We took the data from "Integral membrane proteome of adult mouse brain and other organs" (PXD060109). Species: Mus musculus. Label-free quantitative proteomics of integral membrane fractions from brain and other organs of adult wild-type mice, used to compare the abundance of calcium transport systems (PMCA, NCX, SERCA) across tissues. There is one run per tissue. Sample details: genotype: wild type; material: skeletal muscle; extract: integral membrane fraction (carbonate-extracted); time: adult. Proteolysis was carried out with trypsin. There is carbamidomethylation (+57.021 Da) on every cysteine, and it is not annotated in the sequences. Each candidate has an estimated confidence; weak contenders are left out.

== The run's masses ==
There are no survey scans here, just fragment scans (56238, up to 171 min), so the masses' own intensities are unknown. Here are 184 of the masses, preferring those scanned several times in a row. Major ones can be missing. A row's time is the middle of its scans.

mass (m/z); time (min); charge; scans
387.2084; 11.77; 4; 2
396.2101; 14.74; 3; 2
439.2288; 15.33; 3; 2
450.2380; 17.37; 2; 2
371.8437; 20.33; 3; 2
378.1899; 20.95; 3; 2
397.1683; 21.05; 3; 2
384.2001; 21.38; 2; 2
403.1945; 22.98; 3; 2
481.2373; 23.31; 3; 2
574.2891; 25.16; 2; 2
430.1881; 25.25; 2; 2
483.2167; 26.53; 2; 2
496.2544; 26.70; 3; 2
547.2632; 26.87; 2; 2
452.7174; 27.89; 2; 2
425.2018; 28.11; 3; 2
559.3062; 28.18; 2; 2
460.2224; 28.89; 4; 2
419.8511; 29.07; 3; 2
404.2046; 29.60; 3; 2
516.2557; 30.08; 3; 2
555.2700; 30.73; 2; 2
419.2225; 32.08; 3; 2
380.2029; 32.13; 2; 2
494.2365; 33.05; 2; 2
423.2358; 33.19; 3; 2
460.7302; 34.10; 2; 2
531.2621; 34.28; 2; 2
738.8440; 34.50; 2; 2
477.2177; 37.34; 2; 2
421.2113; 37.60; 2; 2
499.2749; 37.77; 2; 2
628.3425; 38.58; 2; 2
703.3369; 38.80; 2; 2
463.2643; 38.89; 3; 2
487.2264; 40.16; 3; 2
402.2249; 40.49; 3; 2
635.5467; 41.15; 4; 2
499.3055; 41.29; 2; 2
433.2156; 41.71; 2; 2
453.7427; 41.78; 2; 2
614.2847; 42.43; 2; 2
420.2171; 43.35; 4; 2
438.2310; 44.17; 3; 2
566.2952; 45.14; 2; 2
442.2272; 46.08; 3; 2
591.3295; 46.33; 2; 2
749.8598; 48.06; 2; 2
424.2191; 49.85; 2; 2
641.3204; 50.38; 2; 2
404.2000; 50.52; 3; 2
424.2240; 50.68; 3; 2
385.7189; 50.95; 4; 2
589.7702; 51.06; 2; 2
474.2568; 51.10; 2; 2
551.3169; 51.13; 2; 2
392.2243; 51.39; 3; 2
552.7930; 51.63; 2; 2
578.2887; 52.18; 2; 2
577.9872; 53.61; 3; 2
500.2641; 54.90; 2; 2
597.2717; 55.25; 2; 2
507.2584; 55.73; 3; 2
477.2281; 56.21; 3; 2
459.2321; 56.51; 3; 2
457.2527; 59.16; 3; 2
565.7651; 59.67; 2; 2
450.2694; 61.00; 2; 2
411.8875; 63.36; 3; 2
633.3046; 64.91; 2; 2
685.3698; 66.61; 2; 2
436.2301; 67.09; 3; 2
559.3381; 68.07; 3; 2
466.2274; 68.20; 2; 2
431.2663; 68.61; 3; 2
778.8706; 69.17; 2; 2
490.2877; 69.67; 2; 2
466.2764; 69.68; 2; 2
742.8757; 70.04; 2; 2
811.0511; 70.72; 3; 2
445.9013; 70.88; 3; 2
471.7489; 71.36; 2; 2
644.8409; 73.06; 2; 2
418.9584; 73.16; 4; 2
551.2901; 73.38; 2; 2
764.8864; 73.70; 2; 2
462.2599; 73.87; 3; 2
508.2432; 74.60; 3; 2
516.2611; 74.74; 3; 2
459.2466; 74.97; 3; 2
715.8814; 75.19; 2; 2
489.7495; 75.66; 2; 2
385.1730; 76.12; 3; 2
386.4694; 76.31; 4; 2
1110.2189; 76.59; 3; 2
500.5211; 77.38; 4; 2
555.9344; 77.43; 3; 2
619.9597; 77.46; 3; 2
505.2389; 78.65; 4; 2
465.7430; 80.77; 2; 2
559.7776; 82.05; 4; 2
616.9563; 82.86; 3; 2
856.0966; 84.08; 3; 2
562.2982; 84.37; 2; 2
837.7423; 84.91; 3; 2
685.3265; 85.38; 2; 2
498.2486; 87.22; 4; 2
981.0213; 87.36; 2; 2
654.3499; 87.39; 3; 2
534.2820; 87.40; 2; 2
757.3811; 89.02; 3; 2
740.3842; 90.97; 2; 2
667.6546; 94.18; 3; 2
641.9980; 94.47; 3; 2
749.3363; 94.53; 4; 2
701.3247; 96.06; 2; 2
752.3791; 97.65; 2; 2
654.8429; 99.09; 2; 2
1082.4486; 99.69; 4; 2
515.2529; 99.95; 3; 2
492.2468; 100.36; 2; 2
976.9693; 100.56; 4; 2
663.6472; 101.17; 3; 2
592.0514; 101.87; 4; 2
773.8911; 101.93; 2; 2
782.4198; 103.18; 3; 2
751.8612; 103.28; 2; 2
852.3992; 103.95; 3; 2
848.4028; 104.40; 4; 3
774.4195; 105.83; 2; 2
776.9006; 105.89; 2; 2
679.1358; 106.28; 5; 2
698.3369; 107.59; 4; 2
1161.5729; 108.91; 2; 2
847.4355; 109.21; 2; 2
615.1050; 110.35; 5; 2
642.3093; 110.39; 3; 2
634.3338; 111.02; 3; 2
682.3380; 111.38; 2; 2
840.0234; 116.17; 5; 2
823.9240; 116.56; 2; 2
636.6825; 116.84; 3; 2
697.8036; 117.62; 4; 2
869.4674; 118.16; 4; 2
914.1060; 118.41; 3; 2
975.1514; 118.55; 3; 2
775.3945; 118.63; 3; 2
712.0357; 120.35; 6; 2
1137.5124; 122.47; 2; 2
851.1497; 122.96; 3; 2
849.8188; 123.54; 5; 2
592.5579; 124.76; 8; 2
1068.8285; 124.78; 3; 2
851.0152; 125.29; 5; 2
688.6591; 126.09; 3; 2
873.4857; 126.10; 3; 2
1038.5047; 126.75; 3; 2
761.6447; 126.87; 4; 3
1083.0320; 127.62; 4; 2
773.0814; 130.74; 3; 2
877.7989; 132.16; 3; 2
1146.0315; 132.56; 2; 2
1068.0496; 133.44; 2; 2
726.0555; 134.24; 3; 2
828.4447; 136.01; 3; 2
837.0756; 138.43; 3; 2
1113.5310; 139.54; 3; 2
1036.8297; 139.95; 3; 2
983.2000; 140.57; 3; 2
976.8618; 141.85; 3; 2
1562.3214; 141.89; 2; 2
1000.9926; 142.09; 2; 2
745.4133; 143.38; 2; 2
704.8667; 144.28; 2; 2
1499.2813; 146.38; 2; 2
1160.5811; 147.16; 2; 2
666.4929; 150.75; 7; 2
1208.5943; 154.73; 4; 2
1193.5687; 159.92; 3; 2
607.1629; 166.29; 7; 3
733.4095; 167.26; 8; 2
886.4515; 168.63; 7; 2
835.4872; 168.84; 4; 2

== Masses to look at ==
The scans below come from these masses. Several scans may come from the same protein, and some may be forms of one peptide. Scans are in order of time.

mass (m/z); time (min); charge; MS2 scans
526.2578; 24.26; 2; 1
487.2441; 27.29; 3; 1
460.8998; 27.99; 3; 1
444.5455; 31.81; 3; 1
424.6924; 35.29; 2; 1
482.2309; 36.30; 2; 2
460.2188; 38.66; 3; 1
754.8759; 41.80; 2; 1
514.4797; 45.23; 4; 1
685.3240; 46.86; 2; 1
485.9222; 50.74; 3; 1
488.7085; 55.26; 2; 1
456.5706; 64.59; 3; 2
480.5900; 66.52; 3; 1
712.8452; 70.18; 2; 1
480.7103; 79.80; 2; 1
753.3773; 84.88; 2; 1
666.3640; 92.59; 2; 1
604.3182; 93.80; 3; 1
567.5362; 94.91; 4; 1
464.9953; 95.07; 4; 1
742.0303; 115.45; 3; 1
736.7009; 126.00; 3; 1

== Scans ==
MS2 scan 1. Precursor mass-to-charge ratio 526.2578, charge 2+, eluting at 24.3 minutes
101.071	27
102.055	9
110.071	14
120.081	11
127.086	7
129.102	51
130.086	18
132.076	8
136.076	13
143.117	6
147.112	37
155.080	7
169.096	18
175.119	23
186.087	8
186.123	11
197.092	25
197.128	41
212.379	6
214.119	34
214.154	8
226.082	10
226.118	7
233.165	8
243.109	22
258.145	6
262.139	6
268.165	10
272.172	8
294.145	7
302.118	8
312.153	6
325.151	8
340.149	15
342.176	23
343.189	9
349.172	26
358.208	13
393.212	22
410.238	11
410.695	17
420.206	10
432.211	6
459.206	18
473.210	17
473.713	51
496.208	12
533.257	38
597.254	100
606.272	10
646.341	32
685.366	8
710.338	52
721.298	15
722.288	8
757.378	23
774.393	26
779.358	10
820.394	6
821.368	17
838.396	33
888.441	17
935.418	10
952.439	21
Candidate: VNQITM(ox)SDK
P(correct): 0.99
Source protein: Nebulin (Neb, A0A571BF58)
Peaks accounted for: 147.11 [y1]; 262.14 [y2]; 349.17 [y3]; 496.21 [y4]; 597.25 [y5]; 710.34 [y6]; 838.40 [y7]; 952.44 [y8]; 214.12 [b2]; 342.18 [b3]; 129.10 [y1-18]; 130.09 [y1-17]; 432.21 [y4-64]; 533.26 [y5-64]; 646.34 [y6-64]; 774.39 [y7-64]; 821.37 [y7-17]; 410.70 [y7-18(2+)]; 888.44 [y8-64]; 935.42 [y8-17]; 197.09 [b2-17]; 325.15 [b3-17]; 186.12 [a2]; 101.07 [Q immonium]

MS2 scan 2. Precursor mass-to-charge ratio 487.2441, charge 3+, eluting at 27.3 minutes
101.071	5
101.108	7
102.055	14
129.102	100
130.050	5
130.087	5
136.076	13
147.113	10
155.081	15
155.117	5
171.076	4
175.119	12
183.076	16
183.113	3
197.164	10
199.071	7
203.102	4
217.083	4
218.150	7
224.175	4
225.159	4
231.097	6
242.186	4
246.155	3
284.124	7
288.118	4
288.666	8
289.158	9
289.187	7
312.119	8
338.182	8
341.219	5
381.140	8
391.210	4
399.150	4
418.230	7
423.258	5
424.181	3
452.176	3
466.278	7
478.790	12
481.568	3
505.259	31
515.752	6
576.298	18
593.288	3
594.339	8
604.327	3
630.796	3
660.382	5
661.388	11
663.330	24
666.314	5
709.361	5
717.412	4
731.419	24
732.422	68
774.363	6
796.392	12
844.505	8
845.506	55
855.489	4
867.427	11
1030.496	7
Candidate: KATEYASDQKYR
P(correct): 0.99
Source protein: Nebulin (Neb, A0A571BF58)
Peaks accounted for: 175.12 [y1]; 338.18 [y2]; 466.28 [y3]; 594.34 [y4]; 709.36 [y5]; 796.39 [y6]; 867.43 [y7]; 1030.50 [y8]; 515.75 [y8(2+)]; 630.80 [y10(2+)]; 666.31 [y11(2+)]; 593.29 [b5]; 289.16 [y4-17(2+)]; 183.11 [b2-17]; 101.11 [a1]; 481.57 [precursor-17(3+)]; 101.07 [Q immonium]; 102.06 [E immonium]; 136.08 [Y immonium]

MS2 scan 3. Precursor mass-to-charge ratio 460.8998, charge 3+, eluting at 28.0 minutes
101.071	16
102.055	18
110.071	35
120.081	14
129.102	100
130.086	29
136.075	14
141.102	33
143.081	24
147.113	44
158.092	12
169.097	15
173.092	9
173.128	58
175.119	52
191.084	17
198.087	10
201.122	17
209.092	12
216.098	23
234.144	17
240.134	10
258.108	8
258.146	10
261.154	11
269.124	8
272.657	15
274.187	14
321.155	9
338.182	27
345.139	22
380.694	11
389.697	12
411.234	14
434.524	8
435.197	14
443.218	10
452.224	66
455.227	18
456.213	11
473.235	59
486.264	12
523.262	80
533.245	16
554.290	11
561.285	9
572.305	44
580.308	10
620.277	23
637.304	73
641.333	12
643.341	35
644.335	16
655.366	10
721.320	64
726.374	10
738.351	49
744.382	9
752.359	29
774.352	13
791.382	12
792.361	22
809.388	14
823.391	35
Candidate: KSQEVATNANYR
P(correct): 0.99
Source protein: Nebulin (Neb, A0A571BF58)
Peaks accounted for: 175.12 [y1]; 338.18 [y2]; 452.22 [y3]; 523.26 [y4]; 637.30 [y5]; 738.35 [y6]; 809.39 [y7]; 473.24 [b4]; 572.31 [b5]; 643.34 [b6]; 744.38 [b7]; 158.09 [y1-17]; 321.16 [y2-17]; 435.20 [y3-17]; 620.28 [y5-17]; 721.32 [y6-17]; 791.38 [y7-18]; 792.36 [y7-17]; 456.21 [b4-17]; 554.29 [b5-18]; 726.37 [b7-18]; 455.23 [precursor-17(3+)]; 173.09 [internal AT]; 198.09 [internal SQ-18]; 216.10 [internal SQ]; 258.11 [internal QE]; 345.14 [internal SQE]; 101.07 [Q immonium]; 102.06 [E immonium]; 136.08 [Y immonium]

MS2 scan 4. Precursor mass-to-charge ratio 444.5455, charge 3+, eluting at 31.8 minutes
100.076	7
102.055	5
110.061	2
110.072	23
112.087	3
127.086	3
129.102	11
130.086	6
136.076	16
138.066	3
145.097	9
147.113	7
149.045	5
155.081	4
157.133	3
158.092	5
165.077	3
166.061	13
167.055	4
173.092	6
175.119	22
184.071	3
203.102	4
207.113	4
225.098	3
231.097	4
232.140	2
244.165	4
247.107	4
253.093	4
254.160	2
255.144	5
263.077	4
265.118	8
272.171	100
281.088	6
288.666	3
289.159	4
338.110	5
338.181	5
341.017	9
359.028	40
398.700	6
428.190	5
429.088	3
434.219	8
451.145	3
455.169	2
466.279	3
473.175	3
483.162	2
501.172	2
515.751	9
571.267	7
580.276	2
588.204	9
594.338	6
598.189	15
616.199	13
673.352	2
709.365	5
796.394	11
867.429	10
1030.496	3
Relative to scan 2, the neutral mass is about 128.10 Da lighter. Recurring here: scan 2's y2, y3, y4, y5, y6, y7, y8 and y8(2+).
Candidate: ATEYASDQKYR
P(correct): 0.99
Source protein: Nebulin (Neb, A0A571BF58)
Peaks accounted for: 175.12 [y1]; 338.18 [y2]; 466.28 [y3]; 594.34 [y4]; 709.37 [y5]; 796.39 [y6]; 398.70 [y6(2+)]; 867.43 [y7]; 434.22 [y7(2+)]; 1030.50 [y8]; 515.75 [y8(2+)]; 580.28 [y9(2+)]; 173.09 [b2]; 158.09 [y1-17]; 289.16 [y4-17(2+)]; 571.27 [y9-18(2+)]; 155.08 [b2-18]; 145.10 [a2]; 102.06 [E immonium]; 112.09 [R-17 immonium]; 136.08 [Y immonium]

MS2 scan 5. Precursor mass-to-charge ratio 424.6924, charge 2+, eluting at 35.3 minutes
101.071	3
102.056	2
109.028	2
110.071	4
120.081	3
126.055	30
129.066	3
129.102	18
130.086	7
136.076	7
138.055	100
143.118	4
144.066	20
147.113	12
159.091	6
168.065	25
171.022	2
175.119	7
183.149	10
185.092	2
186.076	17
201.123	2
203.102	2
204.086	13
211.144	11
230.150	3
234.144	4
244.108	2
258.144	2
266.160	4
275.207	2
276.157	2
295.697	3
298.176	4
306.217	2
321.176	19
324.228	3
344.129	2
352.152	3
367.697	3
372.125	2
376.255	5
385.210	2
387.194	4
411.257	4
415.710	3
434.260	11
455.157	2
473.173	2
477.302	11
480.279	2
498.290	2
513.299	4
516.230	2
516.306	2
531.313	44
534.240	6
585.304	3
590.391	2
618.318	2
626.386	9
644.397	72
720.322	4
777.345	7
Candidate: AGWEEEK
P(correct): 0.90
Source protein: Nebulin (Neb, A0A571BF58)
Peaks accounted for: 147.11 [y1]; 276.16 [y2]; 534.24 [y4]; 720.32 [y5]; 777.35 [y6]; 129.07 [b2]; 129.10 [y1-18]; 130.09 [y1-17]; 258.14 [y2-18]; 516.23 [y4-18]; 352.15 [y5-17(2+)]; 101.07 [a2]; 102.06 [E immonium]; 159.09 [W immonium]

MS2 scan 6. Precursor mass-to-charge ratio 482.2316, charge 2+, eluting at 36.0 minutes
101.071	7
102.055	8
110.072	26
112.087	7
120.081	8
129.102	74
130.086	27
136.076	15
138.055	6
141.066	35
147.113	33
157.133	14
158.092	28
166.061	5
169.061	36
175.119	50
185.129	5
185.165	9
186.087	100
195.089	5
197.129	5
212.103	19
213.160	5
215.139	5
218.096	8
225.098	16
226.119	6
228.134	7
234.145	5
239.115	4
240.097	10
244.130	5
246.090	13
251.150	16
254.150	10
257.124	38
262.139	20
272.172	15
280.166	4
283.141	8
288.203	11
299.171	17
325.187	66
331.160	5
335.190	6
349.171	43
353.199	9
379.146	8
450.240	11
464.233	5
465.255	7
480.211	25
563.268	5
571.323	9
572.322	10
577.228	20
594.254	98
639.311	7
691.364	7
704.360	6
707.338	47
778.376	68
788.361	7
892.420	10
Candidate: ANAINMSDK
P(correct): 0.99
Source protein: Nebulin (Neb, A0A571BF58)
Peaks accounted for: 147.11 [y1]; 262.14 [y2]; 349.17 [y3]; 480.21 [y4]; 594.25 [y5]; 707.34 [y6]; 778.38 [y7]; 892.42 [y8]; 186.09 [b2]; 257.12 [b3]; 129.10 [y1-18]; 130.09 [y1-17]; 244.13 [y2-18]; 331.16 [y3-18]; 577.23 [y5-17]; 169.06 [b2-17]; 239.12 [b3-18]; 240.10 [b3-17]; 158.09 [a2]; 157.13 [internal AI-28]; 185.13 [internal AI]; 218.10 [internal NM-28]; 228.13 [internal IN]; 246.09 [internal NM]; 299.17 [internal NAI]

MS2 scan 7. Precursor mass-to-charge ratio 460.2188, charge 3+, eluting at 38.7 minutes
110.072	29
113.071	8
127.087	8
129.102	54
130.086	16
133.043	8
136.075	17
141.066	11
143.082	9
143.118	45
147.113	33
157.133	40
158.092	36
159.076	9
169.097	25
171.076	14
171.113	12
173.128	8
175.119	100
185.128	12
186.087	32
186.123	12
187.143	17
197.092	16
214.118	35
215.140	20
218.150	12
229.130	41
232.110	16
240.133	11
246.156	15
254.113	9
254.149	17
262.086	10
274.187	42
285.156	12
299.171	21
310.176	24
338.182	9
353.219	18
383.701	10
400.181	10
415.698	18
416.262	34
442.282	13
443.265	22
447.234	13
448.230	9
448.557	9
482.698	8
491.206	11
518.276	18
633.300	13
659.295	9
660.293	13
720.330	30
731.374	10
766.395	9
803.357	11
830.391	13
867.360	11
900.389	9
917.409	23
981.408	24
Candidate: VNAINM(ox)SDAHYK
P(correct): 0.99
Source protein: Nebulin (Neb, A0A571BF58)
Peaks accounted for: 147.11 [y1]; 310.18 [y2]; 447.23 [y3]; 518.28 [y4]; 633.30 [y5]; 720.33 [y6]; 867.36 [y7]; 981.41 [y8]; 491.21 [y8(2+)]; 214.12 [b2]; 285.16 [b3]; 129.10 [y1-18]; 130.09 [y1-17]; 917.41 [y8-64]; 482.70 [y8-17(2+)]; 197.09 [b2-17]; 186.12 [a2]; 299.17 [internal NAI]; 110.07 [H immonium]; 136.08 [Y immonium]

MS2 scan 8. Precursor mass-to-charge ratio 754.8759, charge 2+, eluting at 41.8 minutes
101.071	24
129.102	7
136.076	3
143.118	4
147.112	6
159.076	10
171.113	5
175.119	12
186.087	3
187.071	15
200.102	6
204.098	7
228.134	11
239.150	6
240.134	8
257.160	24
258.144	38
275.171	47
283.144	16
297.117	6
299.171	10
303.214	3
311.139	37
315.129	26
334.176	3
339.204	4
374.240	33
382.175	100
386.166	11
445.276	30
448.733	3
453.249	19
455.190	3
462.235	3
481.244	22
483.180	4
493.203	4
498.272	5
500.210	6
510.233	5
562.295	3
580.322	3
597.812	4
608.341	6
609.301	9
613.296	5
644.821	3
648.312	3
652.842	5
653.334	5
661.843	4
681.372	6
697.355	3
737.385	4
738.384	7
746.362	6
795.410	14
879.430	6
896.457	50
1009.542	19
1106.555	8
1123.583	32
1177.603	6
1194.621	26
Candidate: DAQANITNTNYKR
P(correct): 0.99
Source protein: Nebulin (Neb, A0A571BF58)
Peaks accounted for: 175.12 [y1]; 303.21 [y2]; 580.32 [y4]; 681.37 [y5]; 795.41 [y6]; 896.46 [y7]; 448.73 [y7(2+)]; 1009.54 [y8]; 1123.58 [y9]; 562.30 [y9(2+)]; 1194.62 [y10]; 597.81 [y10(2+)]; 661.84 [y11(2+)]; 697.36 [y12(2+)]; 187.07 [b2]; 315.13 [b3]; 386.17 [b4]; 500.21 [b5]; 613.30 [b6]; 879.43 [y7-17]; 1106.56 [y9-17]; 1177.60 [y10-17]; 652.84 [y11-18(2+)]; 653.33 [y11-17(2+)]; 297.12 [b3-18]; 483.18 [b5-17]; 159.08 [a2]; 746.36 [precursor-17(2+)]; 299.17 [internal ANI]; 493.20 [internal NTNY]; 101.07 [Q immonium]; 136.08 [Y immonium]

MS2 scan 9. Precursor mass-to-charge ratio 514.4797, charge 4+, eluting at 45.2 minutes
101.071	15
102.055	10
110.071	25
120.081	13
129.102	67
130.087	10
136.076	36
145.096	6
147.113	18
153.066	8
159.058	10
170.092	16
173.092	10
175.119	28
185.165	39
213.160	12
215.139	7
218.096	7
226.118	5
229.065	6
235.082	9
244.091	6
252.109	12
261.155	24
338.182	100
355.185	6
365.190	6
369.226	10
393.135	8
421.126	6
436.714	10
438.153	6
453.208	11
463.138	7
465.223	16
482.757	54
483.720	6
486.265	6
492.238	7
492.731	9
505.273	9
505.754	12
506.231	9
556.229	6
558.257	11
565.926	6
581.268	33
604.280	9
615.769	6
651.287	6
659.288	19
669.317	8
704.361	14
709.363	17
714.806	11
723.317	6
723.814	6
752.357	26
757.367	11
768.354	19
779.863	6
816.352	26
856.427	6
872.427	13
Candidate: NMNHIQSDNEYKQDYR
P(correct): 0.99
Source protein: Nebulin (Neb, A0A571BF58)
Peaks accounted for: 175.12 [y1]; 338.18 [y2]; 453.21 [y3]; 581.27 [y4]; 709.36 [y5]; 355.19 [y5(2+)]; 872.43 [y6]; 436.71 [y6(2+)]; 558.26 [y8(2+)]; 615.77 [y9(2+)]; 659.29 [y10(2+)]; 723.32 [y11(2+)]; 779.86 [y12(2+)]; 565.93 [y13(3+)]; 492.24 [y7-18(2+)]; 492.73 [y7-17(2+)]; 714.81 [y11-17(2+)]; 229.07 [b2-17]; 218.10 [a2]; 365.19 [internal NHI]; 101.07 [Q immonium]; 102.06 [E immonium]; 110.07 [H immonium]; 136.08 [Y immonium]; 723.81 [y11(2+)+i]

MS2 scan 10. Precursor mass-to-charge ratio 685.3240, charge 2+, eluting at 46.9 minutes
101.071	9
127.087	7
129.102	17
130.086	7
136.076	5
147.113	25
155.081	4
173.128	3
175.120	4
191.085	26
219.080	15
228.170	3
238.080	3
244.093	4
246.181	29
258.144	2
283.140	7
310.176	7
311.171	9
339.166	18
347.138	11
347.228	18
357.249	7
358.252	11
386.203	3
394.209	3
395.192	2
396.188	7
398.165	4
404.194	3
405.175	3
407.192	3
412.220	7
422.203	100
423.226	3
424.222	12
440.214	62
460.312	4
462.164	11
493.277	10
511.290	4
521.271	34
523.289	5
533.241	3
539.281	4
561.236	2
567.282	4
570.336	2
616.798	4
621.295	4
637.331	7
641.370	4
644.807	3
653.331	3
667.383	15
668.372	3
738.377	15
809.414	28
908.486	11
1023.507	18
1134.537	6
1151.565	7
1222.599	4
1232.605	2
Candidate: M(ox)AQDVATNVNYK
P(correct): 0.99
Source protein: Nebulin (Neb, A0A571BF58)
Peaks accounted for: 147.11 [y1]; 310.18 [y2]; 424.22 [y3]; 523.29 [y4]; 637.33 [y5]; 738.38 [y6]; 809.41 [y7]; 908.49 [y8]; 1023.51 [y9]; 1151.57 [y10]; 1222.60 [y11]; 219.08 [b2]; 347.14 [b3]; 462.16 [b4]; 561.24 [b5]; 129.10 [y1-18]; 130.09 [y1-17]; 407.19 [y3-17]; 1134.54 [y10-17]; 567.28 [y10-18(2+)]; 155.08 [b2-64]; 283.14 [b3-64]; 398.17 [b4-64]; 191.09 [a2]; 533.24 [a5]; 386.20 [internal VATN]; 101.07 [Q immonium]; 136.08 [Y immonium]

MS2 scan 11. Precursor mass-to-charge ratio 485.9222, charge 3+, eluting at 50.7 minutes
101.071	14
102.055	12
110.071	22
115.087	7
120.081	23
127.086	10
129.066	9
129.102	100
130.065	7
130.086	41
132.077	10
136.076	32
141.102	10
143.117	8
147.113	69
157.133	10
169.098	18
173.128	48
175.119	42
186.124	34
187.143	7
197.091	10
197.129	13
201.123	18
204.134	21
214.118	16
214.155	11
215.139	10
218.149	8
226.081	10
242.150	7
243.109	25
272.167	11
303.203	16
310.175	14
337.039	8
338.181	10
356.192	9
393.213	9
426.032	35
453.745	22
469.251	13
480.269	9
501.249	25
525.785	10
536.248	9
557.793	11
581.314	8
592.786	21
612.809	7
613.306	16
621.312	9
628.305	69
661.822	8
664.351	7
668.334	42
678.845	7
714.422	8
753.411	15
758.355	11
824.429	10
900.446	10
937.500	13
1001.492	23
Relative to scan 1, the neutral mass is about 404.24 Da heavier. Shared peaks include that scan's b2 and y1. Shifted by that mass: scan 1's y3 to 753.41 (y6 here), y4 to 900.45 (y7 here), y5 to 1001.49 (y8 here).
Candidate: VNQITM(ox)SDKLYK
P(correct): 0.99
Source protein: Nebulin (Neb, A0A571BF58)
Peaks accounted for: 147.11 [y1]; 310.18 [y2]; 753.41 [y6]; 900.45 [y7]; 1001.49 [y8]; 501.25 [y8(2+)]; 557.79 [y9(2+)]; 678.85 [y11(2+)]; 214.12 [b2]; 129.10 [y1-18]; 130.09 [y1-17]; 937.50 [y8-64]; 469.25 [y8-64(2+)]; 612.81 [y10-18(2+)]; 613.31 [y10-17(2+)]; 197.09 [b2-17]; 186.12 [a2]; 356.19 [internal NQI]; 101.07 [Q immonium]; 136.08 [Y immonium]

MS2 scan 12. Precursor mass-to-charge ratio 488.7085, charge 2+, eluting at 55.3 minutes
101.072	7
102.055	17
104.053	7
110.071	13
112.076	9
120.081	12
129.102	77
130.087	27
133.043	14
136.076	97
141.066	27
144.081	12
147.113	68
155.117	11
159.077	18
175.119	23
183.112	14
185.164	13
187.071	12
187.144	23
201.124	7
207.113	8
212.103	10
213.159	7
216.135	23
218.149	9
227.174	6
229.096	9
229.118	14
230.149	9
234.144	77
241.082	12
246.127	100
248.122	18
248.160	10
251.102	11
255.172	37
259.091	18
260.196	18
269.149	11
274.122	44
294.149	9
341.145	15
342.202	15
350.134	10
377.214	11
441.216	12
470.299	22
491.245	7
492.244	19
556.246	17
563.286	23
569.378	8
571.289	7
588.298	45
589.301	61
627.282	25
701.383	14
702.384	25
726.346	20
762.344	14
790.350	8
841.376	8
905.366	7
Candidate: ADYADFM(ox)K
P(correct): 0.99
Source protein: Nebulin (Neb, A0A571BF58)
Peaks accounted for: 147.11 [y1]; 294.15 [y2]; 441.22 [y3]; 556.25 [y4]; 627.28 [y5]; 790.35 [y6]; 905.37 [y7]; 187.07 [b2]; 350.13 [b3]; 129.10 [y1-18]; 130.09 [y1-17]; 230.15 [y2-64]; 492.24 [y4-64]; 563.29 [y5-64]; 726.35 [y6-64]; 841.38 [y7-64]; 159.08 [a2]; 104.05 [M immonium]; 120.08 [F immonium]; 136.08 [Y immonium]

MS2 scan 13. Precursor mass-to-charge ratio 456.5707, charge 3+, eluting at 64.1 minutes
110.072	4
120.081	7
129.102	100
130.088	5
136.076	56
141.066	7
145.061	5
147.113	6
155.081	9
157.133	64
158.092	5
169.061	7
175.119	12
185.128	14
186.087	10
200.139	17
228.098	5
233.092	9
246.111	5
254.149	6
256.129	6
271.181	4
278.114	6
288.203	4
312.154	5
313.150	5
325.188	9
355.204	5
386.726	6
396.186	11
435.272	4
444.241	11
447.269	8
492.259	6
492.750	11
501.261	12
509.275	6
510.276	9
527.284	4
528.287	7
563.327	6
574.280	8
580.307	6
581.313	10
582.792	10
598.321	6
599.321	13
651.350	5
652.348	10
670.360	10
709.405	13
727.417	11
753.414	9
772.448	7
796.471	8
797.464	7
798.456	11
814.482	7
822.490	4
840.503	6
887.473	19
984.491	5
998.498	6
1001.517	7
Against scan 6, the neutral mass is about 404.24 Da heavier. Recurring here: that scan's b2 and y1. Moved by the same mass: scan 6's y3 to 753.41 (y6 here), y5 to 998.50 (y8 here).
Candidate: ANAINMSDKLYK
P(correct): 0.90
Source protein: Nebulin (Neb, A0A571BF58)
Peaks accounted for: 147.11 [y1]; 753.41 [y6]; 998.50 [y8]; 186.09 [b2]; 129.10 [y1-18]; 130.09 [y1-17]; 325.19 [y5-17(2+)]; 169.06 [b2-17]; 158.09 [a2]; 136.08 [Y immonium]

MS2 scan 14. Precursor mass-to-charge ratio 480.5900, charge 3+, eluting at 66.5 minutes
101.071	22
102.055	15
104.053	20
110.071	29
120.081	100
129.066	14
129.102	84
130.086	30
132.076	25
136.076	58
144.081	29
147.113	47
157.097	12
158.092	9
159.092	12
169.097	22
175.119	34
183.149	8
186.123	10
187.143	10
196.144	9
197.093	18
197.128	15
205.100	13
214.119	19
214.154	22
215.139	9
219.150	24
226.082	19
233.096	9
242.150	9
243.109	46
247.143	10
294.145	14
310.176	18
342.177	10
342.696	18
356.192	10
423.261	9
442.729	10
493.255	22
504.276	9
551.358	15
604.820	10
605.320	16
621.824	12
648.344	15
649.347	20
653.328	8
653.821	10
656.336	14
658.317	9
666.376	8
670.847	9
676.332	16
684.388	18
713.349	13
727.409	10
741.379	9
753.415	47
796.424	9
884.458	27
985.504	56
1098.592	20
Compared with scan 11, the neutral mass is about 16.00 Da lighter. Shared peaks include scan 11's b2, y1, y2 and y6. Shifted by that mass, divided by the ion's charge: that scan's y7 to 884.46, y8 to 985.50, y8(2+) to 493.26, y11(2+) to 670.85.
Candidate: VNQITMSDKLYK
P(correct): 0.99
Source protein: Nebulin (Neb, A0A571BF58)
Peaks accounted for: 147.11 [y1]; 310.18 [y2]; 423.26 [y3]; 551.36 [y4]; 666.38 [y5]; 753.42 [y6]; 884.46 [y7]; 442.73 [y7(2+)]; 985.50 [y8]; 493.26 [y8(2+)]; 1098.59 [y9]; 670.85 [y11(2+)]; 214.12 [b2]; 342.18 [b3]; 129.10 [y1-18]; 130.09 [y1-17]; 604.82 [y10-18(2+)]; 197.09 [b2-17]; 186.12 [a2]; 356.19 [internal NQI]; 101.07 [Q immonium]; 104.05 [M immonium]; 136.08 [Y immonium]

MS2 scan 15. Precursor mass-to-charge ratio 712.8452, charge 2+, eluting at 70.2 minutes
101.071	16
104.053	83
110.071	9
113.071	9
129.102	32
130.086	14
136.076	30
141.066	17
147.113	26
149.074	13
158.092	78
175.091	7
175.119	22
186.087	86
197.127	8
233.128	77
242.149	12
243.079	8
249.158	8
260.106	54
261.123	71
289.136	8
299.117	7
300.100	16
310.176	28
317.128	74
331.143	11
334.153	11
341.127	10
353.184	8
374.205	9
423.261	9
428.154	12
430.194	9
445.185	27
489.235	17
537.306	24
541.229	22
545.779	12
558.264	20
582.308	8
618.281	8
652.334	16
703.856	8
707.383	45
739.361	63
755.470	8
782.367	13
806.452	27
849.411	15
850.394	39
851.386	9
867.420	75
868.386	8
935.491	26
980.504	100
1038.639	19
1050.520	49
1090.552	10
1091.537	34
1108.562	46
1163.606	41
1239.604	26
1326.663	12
Candidate: NAMQIQSDNLYK
P(correct): 0.99
Source protein: Nebulin (Neb, A0A571BF58)
Peaks accounted for: 147.11 [y1]; 310.18 [y2]; 423.26 [y3]; 537.31 [y4]; 652.33 [y5]; 739.36 [y6]; 867.42 [y7]; 980.50 [y8]; 1108.56 [y9]; 1239.60 [y10]; 186.09 [b2]; 317.13 [b3]; 445.19 [b4]; 129.10 [y1-18]; 130.09 [y1-17]; 849.41 [y7-18]; 850.39 [y7-17]; 1090.55 [y9-18]; 1091.54 [y9-17]; 545.78 [y9-18(2+)]; 299.12 [b3-18]; 300.10 [b3-17]; 158.09 [a2]; 289.14 [a3]; 242.15 [internal QI]; 260.11 [internal MQ]; 331.14 [internal AMQ]; 430.19 [internal SDNL]; 101.07 [Q immonium]; 104.05 [M immonium]; 136.08 [Y immonium]

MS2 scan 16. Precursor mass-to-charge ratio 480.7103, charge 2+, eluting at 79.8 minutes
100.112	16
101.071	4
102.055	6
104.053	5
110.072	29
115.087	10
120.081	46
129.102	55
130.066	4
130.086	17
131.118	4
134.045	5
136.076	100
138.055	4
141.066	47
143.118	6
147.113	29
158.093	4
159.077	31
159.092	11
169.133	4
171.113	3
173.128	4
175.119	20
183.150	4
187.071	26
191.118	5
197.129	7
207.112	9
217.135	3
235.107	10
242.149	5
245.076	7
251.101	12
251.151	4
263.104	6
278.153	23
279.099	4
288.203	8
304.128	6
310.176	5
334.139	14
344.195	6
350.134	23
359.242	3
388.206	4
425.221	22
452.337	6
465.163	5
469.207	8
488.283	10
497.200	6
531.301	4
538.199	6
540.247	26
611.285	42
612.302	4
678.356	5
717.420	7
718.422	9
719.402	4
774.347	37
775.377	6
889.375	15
Against scan 12, the neutral mass is about 16.00 Da lighter. Shared peaks include that scan's b2, b3 and y1. Moved by the same mass: that scan's y2 to 278.15, y3 to 425.22, y4 to 540.25, y5 to 611.29, y6 to 774.35.
Candidate: ADYADFMK
P(correct): 0.99
Source protein: Nebulin (Neb, A0A571BF58)
Peaks accounted for: 147.11 [y1]; 278.15 [y2]; 425.22 [y3]; 540.25 [y4]; 611.29 [y5]; 774.35 [y6]; 889.38 [y7]; 187.07 [b2]; 350.13 [b3]; 129.10 [y1-18]; 130.09 [y1-17]; 159.08 [a2]; 207.11 [internal YA-28]; 235.11 [internal YA]; 251.10 [internal DY-28]; 263.10 [internal DF]; 279.10 [internal DY]; 334.14 [internal ADF]; 465.16 [internal DYAD]; 497.20 [internal YADF]; 104.05 [M immonium]; 120.08 [F immonium]; 136.08 [Y immonium]

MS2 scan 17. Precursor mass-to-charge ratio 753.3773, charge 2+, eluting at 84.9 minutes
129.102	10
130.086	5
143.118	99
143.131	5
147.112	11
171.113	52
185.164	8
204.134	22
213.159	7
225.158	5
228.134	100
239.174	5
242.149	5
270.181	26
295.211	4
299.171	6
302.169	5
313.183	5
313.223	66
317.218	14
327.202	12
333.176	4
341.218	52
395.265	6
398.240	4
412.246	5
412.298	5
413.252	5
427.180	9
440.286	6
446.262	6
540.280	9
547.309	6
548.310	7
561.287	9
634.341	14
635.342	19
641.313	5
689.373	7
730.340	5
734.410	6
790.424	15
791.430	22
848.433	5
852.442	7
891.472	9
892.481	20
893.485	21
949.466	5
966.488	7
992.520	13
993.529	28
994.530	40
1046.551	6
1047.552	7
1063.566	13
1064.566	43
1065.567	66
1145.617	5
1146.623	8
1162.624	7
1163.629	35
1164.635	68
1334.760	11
Candidate: (pyro)-QLSDLNYKVEGEK
P(correct): 0.90
Source protein: Nebulin (Neb, A0A571BF58)
Peaks accounted for: 147.11 [y1]; 333.18 [y3]; 561.29 [y5]; 689.37 [y6]; 852.44 [y7]; 966.49 [y8]; 540.28 [y9(2+)]; 641.31 [y11(2+)]; 427.18 [b4]; 129.10 [y1-18]; 130.09 [y1-17]; 949.47 [y8-17]
Apparently also in the isolation window: AVGIVATTGVSTEIGK (2+, m/z 751.92): 171.11 [b2]; 204.13 [y2]; 228.13 [b3]; 317.22 [y3]; 341.22 [b4]; 440.29 [b5]; 446.26 [y4]; 547.31 [y5]; 634.34 [y6]; 790.42 [y8]; 891.47 [y9]; 992.52 [y10]; 1162.62 [y12]

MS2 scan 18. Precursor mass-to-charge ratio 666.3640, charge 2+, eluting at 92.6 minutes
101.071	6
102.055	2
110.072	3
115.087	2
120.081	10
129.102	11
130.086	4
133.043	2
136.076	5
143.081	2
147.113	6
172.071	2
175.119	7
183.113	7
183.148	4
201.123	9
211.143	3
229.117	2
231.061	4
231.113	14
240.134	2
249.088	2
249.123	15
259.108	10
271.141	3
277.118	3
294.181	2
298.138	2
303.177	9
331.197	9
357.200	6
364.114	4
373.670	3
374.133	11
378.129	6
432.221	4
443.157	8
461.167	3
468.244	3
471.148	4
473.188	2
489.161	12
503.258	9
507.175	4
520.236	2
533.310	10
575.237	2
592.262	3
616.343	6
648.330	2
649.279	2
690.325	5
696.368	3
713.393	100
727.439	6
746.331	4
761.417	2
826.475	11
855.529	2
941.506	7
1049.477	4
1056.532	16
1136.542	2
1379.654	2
Candidate: (fo)-GYDLKPDAIAIK
P(correct): 0.40
Also possible: something else - 0.60
Source protein: Nebulin (Neb, A0A571BF58), if the peptide is right
Peaks accounted for: 147.11 [y1]; 727.44 [y7]; 855.53 [y8]; 249.09 [b2]; 364.11 [b3]; 129.10 [y1-18]; 130.09 [y1-17]; 136.08 [Y immonium]

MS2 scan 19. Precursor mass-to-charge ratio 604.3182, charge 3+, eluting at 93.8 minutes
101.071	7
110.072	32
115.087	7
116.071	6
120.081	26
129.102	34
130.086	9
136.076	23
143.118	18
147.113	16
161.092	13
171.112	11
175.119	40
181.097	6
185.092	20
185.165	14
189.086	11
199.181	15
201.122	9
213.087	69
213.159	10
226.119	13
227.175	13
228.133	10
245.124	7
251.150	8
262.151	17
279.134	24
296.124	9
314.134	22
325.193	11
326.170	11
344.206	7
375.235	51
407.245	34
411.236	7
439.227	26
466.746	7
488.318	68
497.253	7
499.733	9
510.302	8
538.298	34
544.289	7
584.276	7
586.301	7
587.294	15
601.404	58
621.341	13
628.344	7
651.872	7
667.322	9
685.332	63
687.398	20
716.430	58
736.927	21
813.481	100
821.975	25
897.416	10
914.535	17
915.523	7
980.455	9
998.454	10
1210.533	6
Candidate: TSIHVM(ox)PDTPDILLSR
P(correct): 0.99
Source protein: Nebulin (Neb, A0A571BF58)
Peaks accounted for: 175.12 [y1]; 262.15 [y2]; 375.24 [y3]; 488.32 [y4]; 601.40 [y5]; 716.43 [y6]; 813.48 [y7]; 407.25 [y7(2+)]; 914.54 [y8]; 189.09 [b2]; 439.23 [b4]; 538.30 [b5]; 685.33 [b6]; 897.42 [b8]; 998.45 [b9]; 499.73 [b9(2+)]; 1210.53 [b11]; 245.12 [y2-17]; 667.32 [b6-18]; 980.46 [b9-18]; 161.09 [a2]; 411.24 [a4]; 510.30 [a5]; 185.09 [internal PD-28]; 199.18 [internal IL-28]; 201.12 [internal SI]; 213.09 [internal PD]; 227.18 [internal IL]; 251.15 [internal IH]; 296.12 [internal PDT-18]; 314.13 [internal PDT]; 326.17 [internal PDI]; 497.25 [internal IHVM(ox)]; 110.07 [H immonium]

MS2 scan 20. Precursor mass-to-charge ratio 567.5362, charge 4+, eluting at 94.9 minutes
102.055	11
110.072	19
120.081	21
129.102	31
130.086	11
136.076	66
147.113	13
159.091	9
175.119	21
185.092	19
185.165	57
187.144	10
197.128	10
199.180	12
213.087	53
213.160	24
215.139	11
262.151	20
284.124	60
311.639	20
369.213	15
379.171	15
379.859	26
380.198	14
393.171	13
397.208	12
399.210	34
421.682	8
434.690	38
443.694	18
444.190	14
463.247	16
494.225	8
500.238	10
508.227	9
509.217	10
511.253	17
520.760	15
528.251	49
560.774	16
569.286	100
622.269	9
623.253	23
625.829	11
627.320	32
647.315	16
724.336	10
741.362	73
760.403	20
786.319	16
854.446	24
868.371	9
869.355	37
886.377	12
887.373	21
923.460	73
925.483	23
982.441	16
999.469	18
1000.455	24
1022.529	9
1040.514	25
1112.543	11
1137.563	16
Candidate: QPYHNYTLLPDALNVEHSR
P(correct): 0.99
Source protein: Nebulin (Neb, A0A571BF58)
Peaks accounted for: 175.12 [y1]; 262.15 [y2]; 399.21 [y3]; 528.25 [y4]; 627.32 [y5]; 741.36 [y6]; 854.45 [y7]; 925.48 [y8]; 463.25 [y8(2+)]; 1040.51 [y9]; 520.76 [y9(2+)]; 1137.56 [y10]; 569.29 [y10(2+)]; 379.86 [y10(3+)]; 625.83 [y11(2+)]; 724.34 [y6-17]; 560.77 [y10-17(2+)]; 508.23 [b4-18]; 509.22 [b4-17]; 622.27 [b5-18]; 623.25 [b5-17]; 311.64 [b5-18(2+)]; 786.32 [b6-17]; 393.17 [b6-18(2+)]; 886.38 [b7-18]; 887.37 [b7-17]; 443.69 [b7-18(2+)]; 444.19 [b7-17(2+)]; 999.47 [b8-18]; 1000.46 [b8-17]; 500.24 [b8-18(2+)]; 1112.54 [b9-18]; 185.09 [internal PD-28]; 187.14 [internal TL-28]; 197.13 [internal TL-18]; 213.09 [internal PD]; 215.14 [internal TL]; 284.12 [internal PDA]; 397.21 [internal LPDA]; 511.25 [internal PDALN]; 102.06 [E immonium]; 110.07 [H immonium]; 136.08 [Y immonium]
Apparently also in the isolation window: LVYLNEAWK (2+, m/z 568.31): 147.11 [y1]; 213.16 [b2]; 647.32 [y5]; 760.40 [y6]; 923.46 [y7]; 1022.53 [y8]

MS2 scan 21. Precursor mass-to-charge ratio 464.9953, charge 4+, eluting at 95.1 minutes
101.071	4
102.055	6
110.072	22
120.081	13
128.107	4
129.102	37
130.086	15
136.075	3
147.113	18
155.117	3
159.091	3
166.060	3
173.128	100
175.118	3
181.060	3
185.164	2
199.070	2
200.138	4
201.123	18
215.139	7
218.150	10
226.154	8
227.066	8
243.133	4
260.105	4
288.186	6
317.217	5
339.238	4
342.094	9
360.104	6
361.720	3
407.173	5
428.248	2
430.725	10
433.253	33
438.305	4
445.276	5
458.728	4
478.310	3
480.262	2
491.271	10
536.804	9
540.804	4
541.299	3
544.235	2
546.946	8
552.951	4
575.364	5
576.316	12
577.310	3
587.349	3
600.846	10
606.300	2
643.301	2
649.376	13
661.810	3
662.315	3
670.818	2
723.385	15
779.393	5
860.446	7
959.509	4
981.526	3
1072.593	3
Candidate: SLEDDPKLVHFMQVAK
P(correct): 0.99
Source protein: Nebulin (Neb, A0A571BF58)
Peaks accounted for: 147.11 [y1]; 218.15 [y2]; 317.22 [y3]; 445.28 [y4]; 576.32 [y5]; 723.39 [y6]; 860.45 [y7]; 430.73 [y7(2+)]; 959.51 [y8]; 480.26 [y8(2+)]; 1072.59 [y9]; 536.80 [y9(2+)]; 600.85 [y10(2+)]; 649.38 [y11(2+)]; 433.25 [y11(3+)]; 552.95 [y14(3+)]; 201.12 [b2]; 129.10 [y1-18]; 130.09 [y1-17]; 200.14 [y2-18]; 428.25 [y4-17]; 173.13 [a2]; 215.14 [internal LE-28]; 226.15 [internal PK]; 243.13 [internal LE]; 260.11 [internal MQ]; 339.24 [internal PKL]; 342.09 [internal EDD-18]; 360.10 [internal EDD]; 407.17 [internal FMQ]; 438.31 [internal PKLV]; 478.31 [internal KLVH]; 544.24 [internal HFMQ]; 575.36 [internal PKLVH]; 101.07 [Q immonium]; 102.06 [E immonium]; 110.07 [H immonium]; 120.08 [F immonium]

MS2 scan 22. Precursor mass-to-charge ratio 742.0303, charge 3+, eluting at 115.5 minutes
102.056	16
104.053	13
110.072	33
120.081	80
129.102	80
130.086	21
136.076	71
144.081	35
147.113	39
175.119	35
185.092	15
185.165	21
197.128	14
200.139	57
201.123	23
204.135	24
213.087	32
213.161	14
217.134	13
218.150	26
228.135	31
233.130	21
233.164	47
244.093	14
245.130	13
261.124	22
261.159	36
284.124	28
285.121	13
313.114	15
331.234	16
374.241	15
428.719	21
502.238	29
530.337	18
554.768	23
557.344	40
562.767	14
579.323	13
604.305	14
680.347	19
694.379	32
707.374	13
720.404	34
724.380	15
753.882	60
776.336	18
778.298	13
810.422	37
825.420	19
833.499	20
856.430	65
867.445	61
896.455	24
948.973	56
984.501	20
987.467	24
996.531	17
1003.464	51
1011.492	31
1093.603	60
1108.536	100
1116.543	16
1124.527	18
Candidate: NIIHTYNM(ox)LPDAMSFELAK
P(correct): 0.99
Source protein: Nebulin (Neb, A0A571BF58)
Peaks accounted for: 147.11 [y1]; 218.15 [y2]; 331.23 [y3]; 694.38 [y6]; 825.42 [y7]; 896.46 [y8]; 1011.49 [y9]; 1108.54 [y10]; 554.77 [y10(2+)]; 228.14 [b2]; 579.32 [b5]; 856.43 [b7]; 428.72 [b7(2+)]; 1003.46 [b8]; 502.24 [b8(2+)]; 1116.54 [b9]; 129.10 [y1-18]; 130.09 [y1-17]; 201.12 [y2-17]; 724.38 [b6-18]; 200.14 [a2]; 185.09 [internal PD-28]; 213.09 [internal PD]; 284.12 [internal PDA]; 102.06 [E immonium]; 104.05 [M immonium]; 110.07 [H immonium]; 120.08 [F immonium]; 136.08 [Y immonium]

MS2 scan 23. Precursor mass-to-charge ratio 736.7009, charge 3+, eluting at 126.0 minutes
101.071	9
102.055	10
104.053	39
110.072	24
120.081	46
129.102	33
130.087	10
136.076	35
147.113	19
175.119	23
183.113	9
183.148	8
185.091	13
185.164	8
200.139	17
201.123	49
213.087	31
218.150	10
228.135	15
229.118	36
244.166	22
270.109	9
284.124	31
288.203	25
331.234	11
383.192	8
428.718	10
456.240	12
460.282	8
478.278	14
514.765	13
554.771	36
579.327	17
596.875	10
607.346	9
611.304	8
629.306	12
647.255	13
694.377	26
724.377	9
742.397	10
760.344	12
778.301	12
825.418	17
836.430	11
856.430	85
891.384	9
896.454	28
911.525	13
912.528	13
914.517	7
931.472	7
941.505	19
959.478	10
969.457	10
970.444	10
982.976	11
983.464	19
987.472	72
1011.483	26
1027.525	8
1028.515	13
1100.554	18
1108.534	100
Relative to scan 22, this peptide measures about 15.99 Da lighter. Shared peaks include that scan's y2, y3, y6, y7, y8, y9, y10 and y10(2+). Shifted by that mass: that scan's b8 to 987.47, b9 to 1100.55.
Candidate: NIIHTYNMLPDAMSFELAK
P(correct): 0.99
Source protein: Nebulin (Neb, A0A571BF58)
Peaks accounted for: 147.11 [y1]; 218.15 [y2]; 331.23 [y3]; 607.35 [y5]; 694.38 [y6]; 825.42 [y7]; 896.45 [y8]; 1011.48 [y9]; 1108.53 [y10]; 554.77 [y10(2+)]; 228.14 [b2]; 478.28 [b4]; 579.33 [b5]; 856.43 [b7]; 428.72 [b7(2+)]; 987.47 [b8]; 1100.55 [b9]; 129.10 [y1-18]; 130.09 [y1-17]; 201.12 [y2-17]; 724.38 [b6-18]; 969.46 [b8-18]; 970.44 [b8-17]; 200.14 [a2]; 959.48 [a8]; 185.09 [internal PD-28]; 213.09 [internal PD]; 284.12 [internal PDA]; 102.06 [E immonium]; 104.05 [M immonium]; 110.07 [H immonium]; 120.08 [F immonium]; 136.08 [Y immonium]

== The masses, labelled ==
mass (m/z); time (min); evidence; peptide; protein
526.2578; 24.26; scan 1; VNQITM(ox)SDK; Neb
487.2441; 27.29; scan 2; KATEYASDQKYR; Neb
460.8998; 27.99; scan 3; KSQEVATNANYR; Neb
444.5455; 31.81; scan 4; ATEYASDQKYR; Neb
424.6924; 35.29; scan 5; AGWEEEK; Neb
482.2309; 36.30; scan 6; ANAINMSDK; Neb
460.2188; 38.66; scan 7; VNAINM(ox)SDAHYK; Neb
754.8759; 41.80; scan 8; DAQANITNTNYKR; Neb
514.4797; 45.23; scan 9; NMNHIQSDNEYKQDYR; Neb
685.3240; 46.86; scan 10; M(ox)AQDVATNVNYK; Neb
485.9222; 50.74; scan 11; VNQITM(ox)SDKLYK; Neb
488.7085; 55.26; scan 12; ADYADFM(ox)K; Neb
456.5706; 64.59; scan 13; ANAINMSDKLYK; Neb
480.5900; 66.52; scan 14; VNQITMSDKLYK; Neb
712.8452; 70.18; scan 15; NAMQIQSDNLYK; Neb
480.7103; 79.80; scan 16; ADYADFMK; Neb
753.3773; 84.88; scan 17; (pyro)-QLSDLNYKVEGEK; Neb
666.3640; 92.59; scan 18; (fo)-GYDLKPDAIAIK (only a guess); Neb, if the peptide is right
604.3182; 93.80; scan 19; TSIHVM(ox)PDTPDILLSR; Neb
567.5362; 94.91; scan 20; QPYHNYTLLPDALNVEHSR; Neb
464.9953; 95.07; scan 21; SLEDDPKLVHFMQVAK; Neb
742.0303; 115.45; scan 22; NIIHTYNM(ox)LPDAMSFELAK; Neb
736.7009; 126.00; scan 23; NIIHTYNMLPDAMSFELAK; Neb

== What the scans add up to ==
- Scans 1, 2, 3, 4, 5, 6, 7, 8, 9, 10, 11, 12, 13, 14, 15, 16, 17, 19, 20, 21, 22 and 23: 19 peptides of Nebulin (Neb, A0A571BF58). These scans cover residues 1390-1401, 1494-1506, 1525-1536, 1646-1676, 1753-1787, 1831-1846, 1878-1908, 1921-1928, 2013-2024, 2122-2134, 2153-2168 and 2189-2200 of its 7523 residues. Scan 18 may belong here too.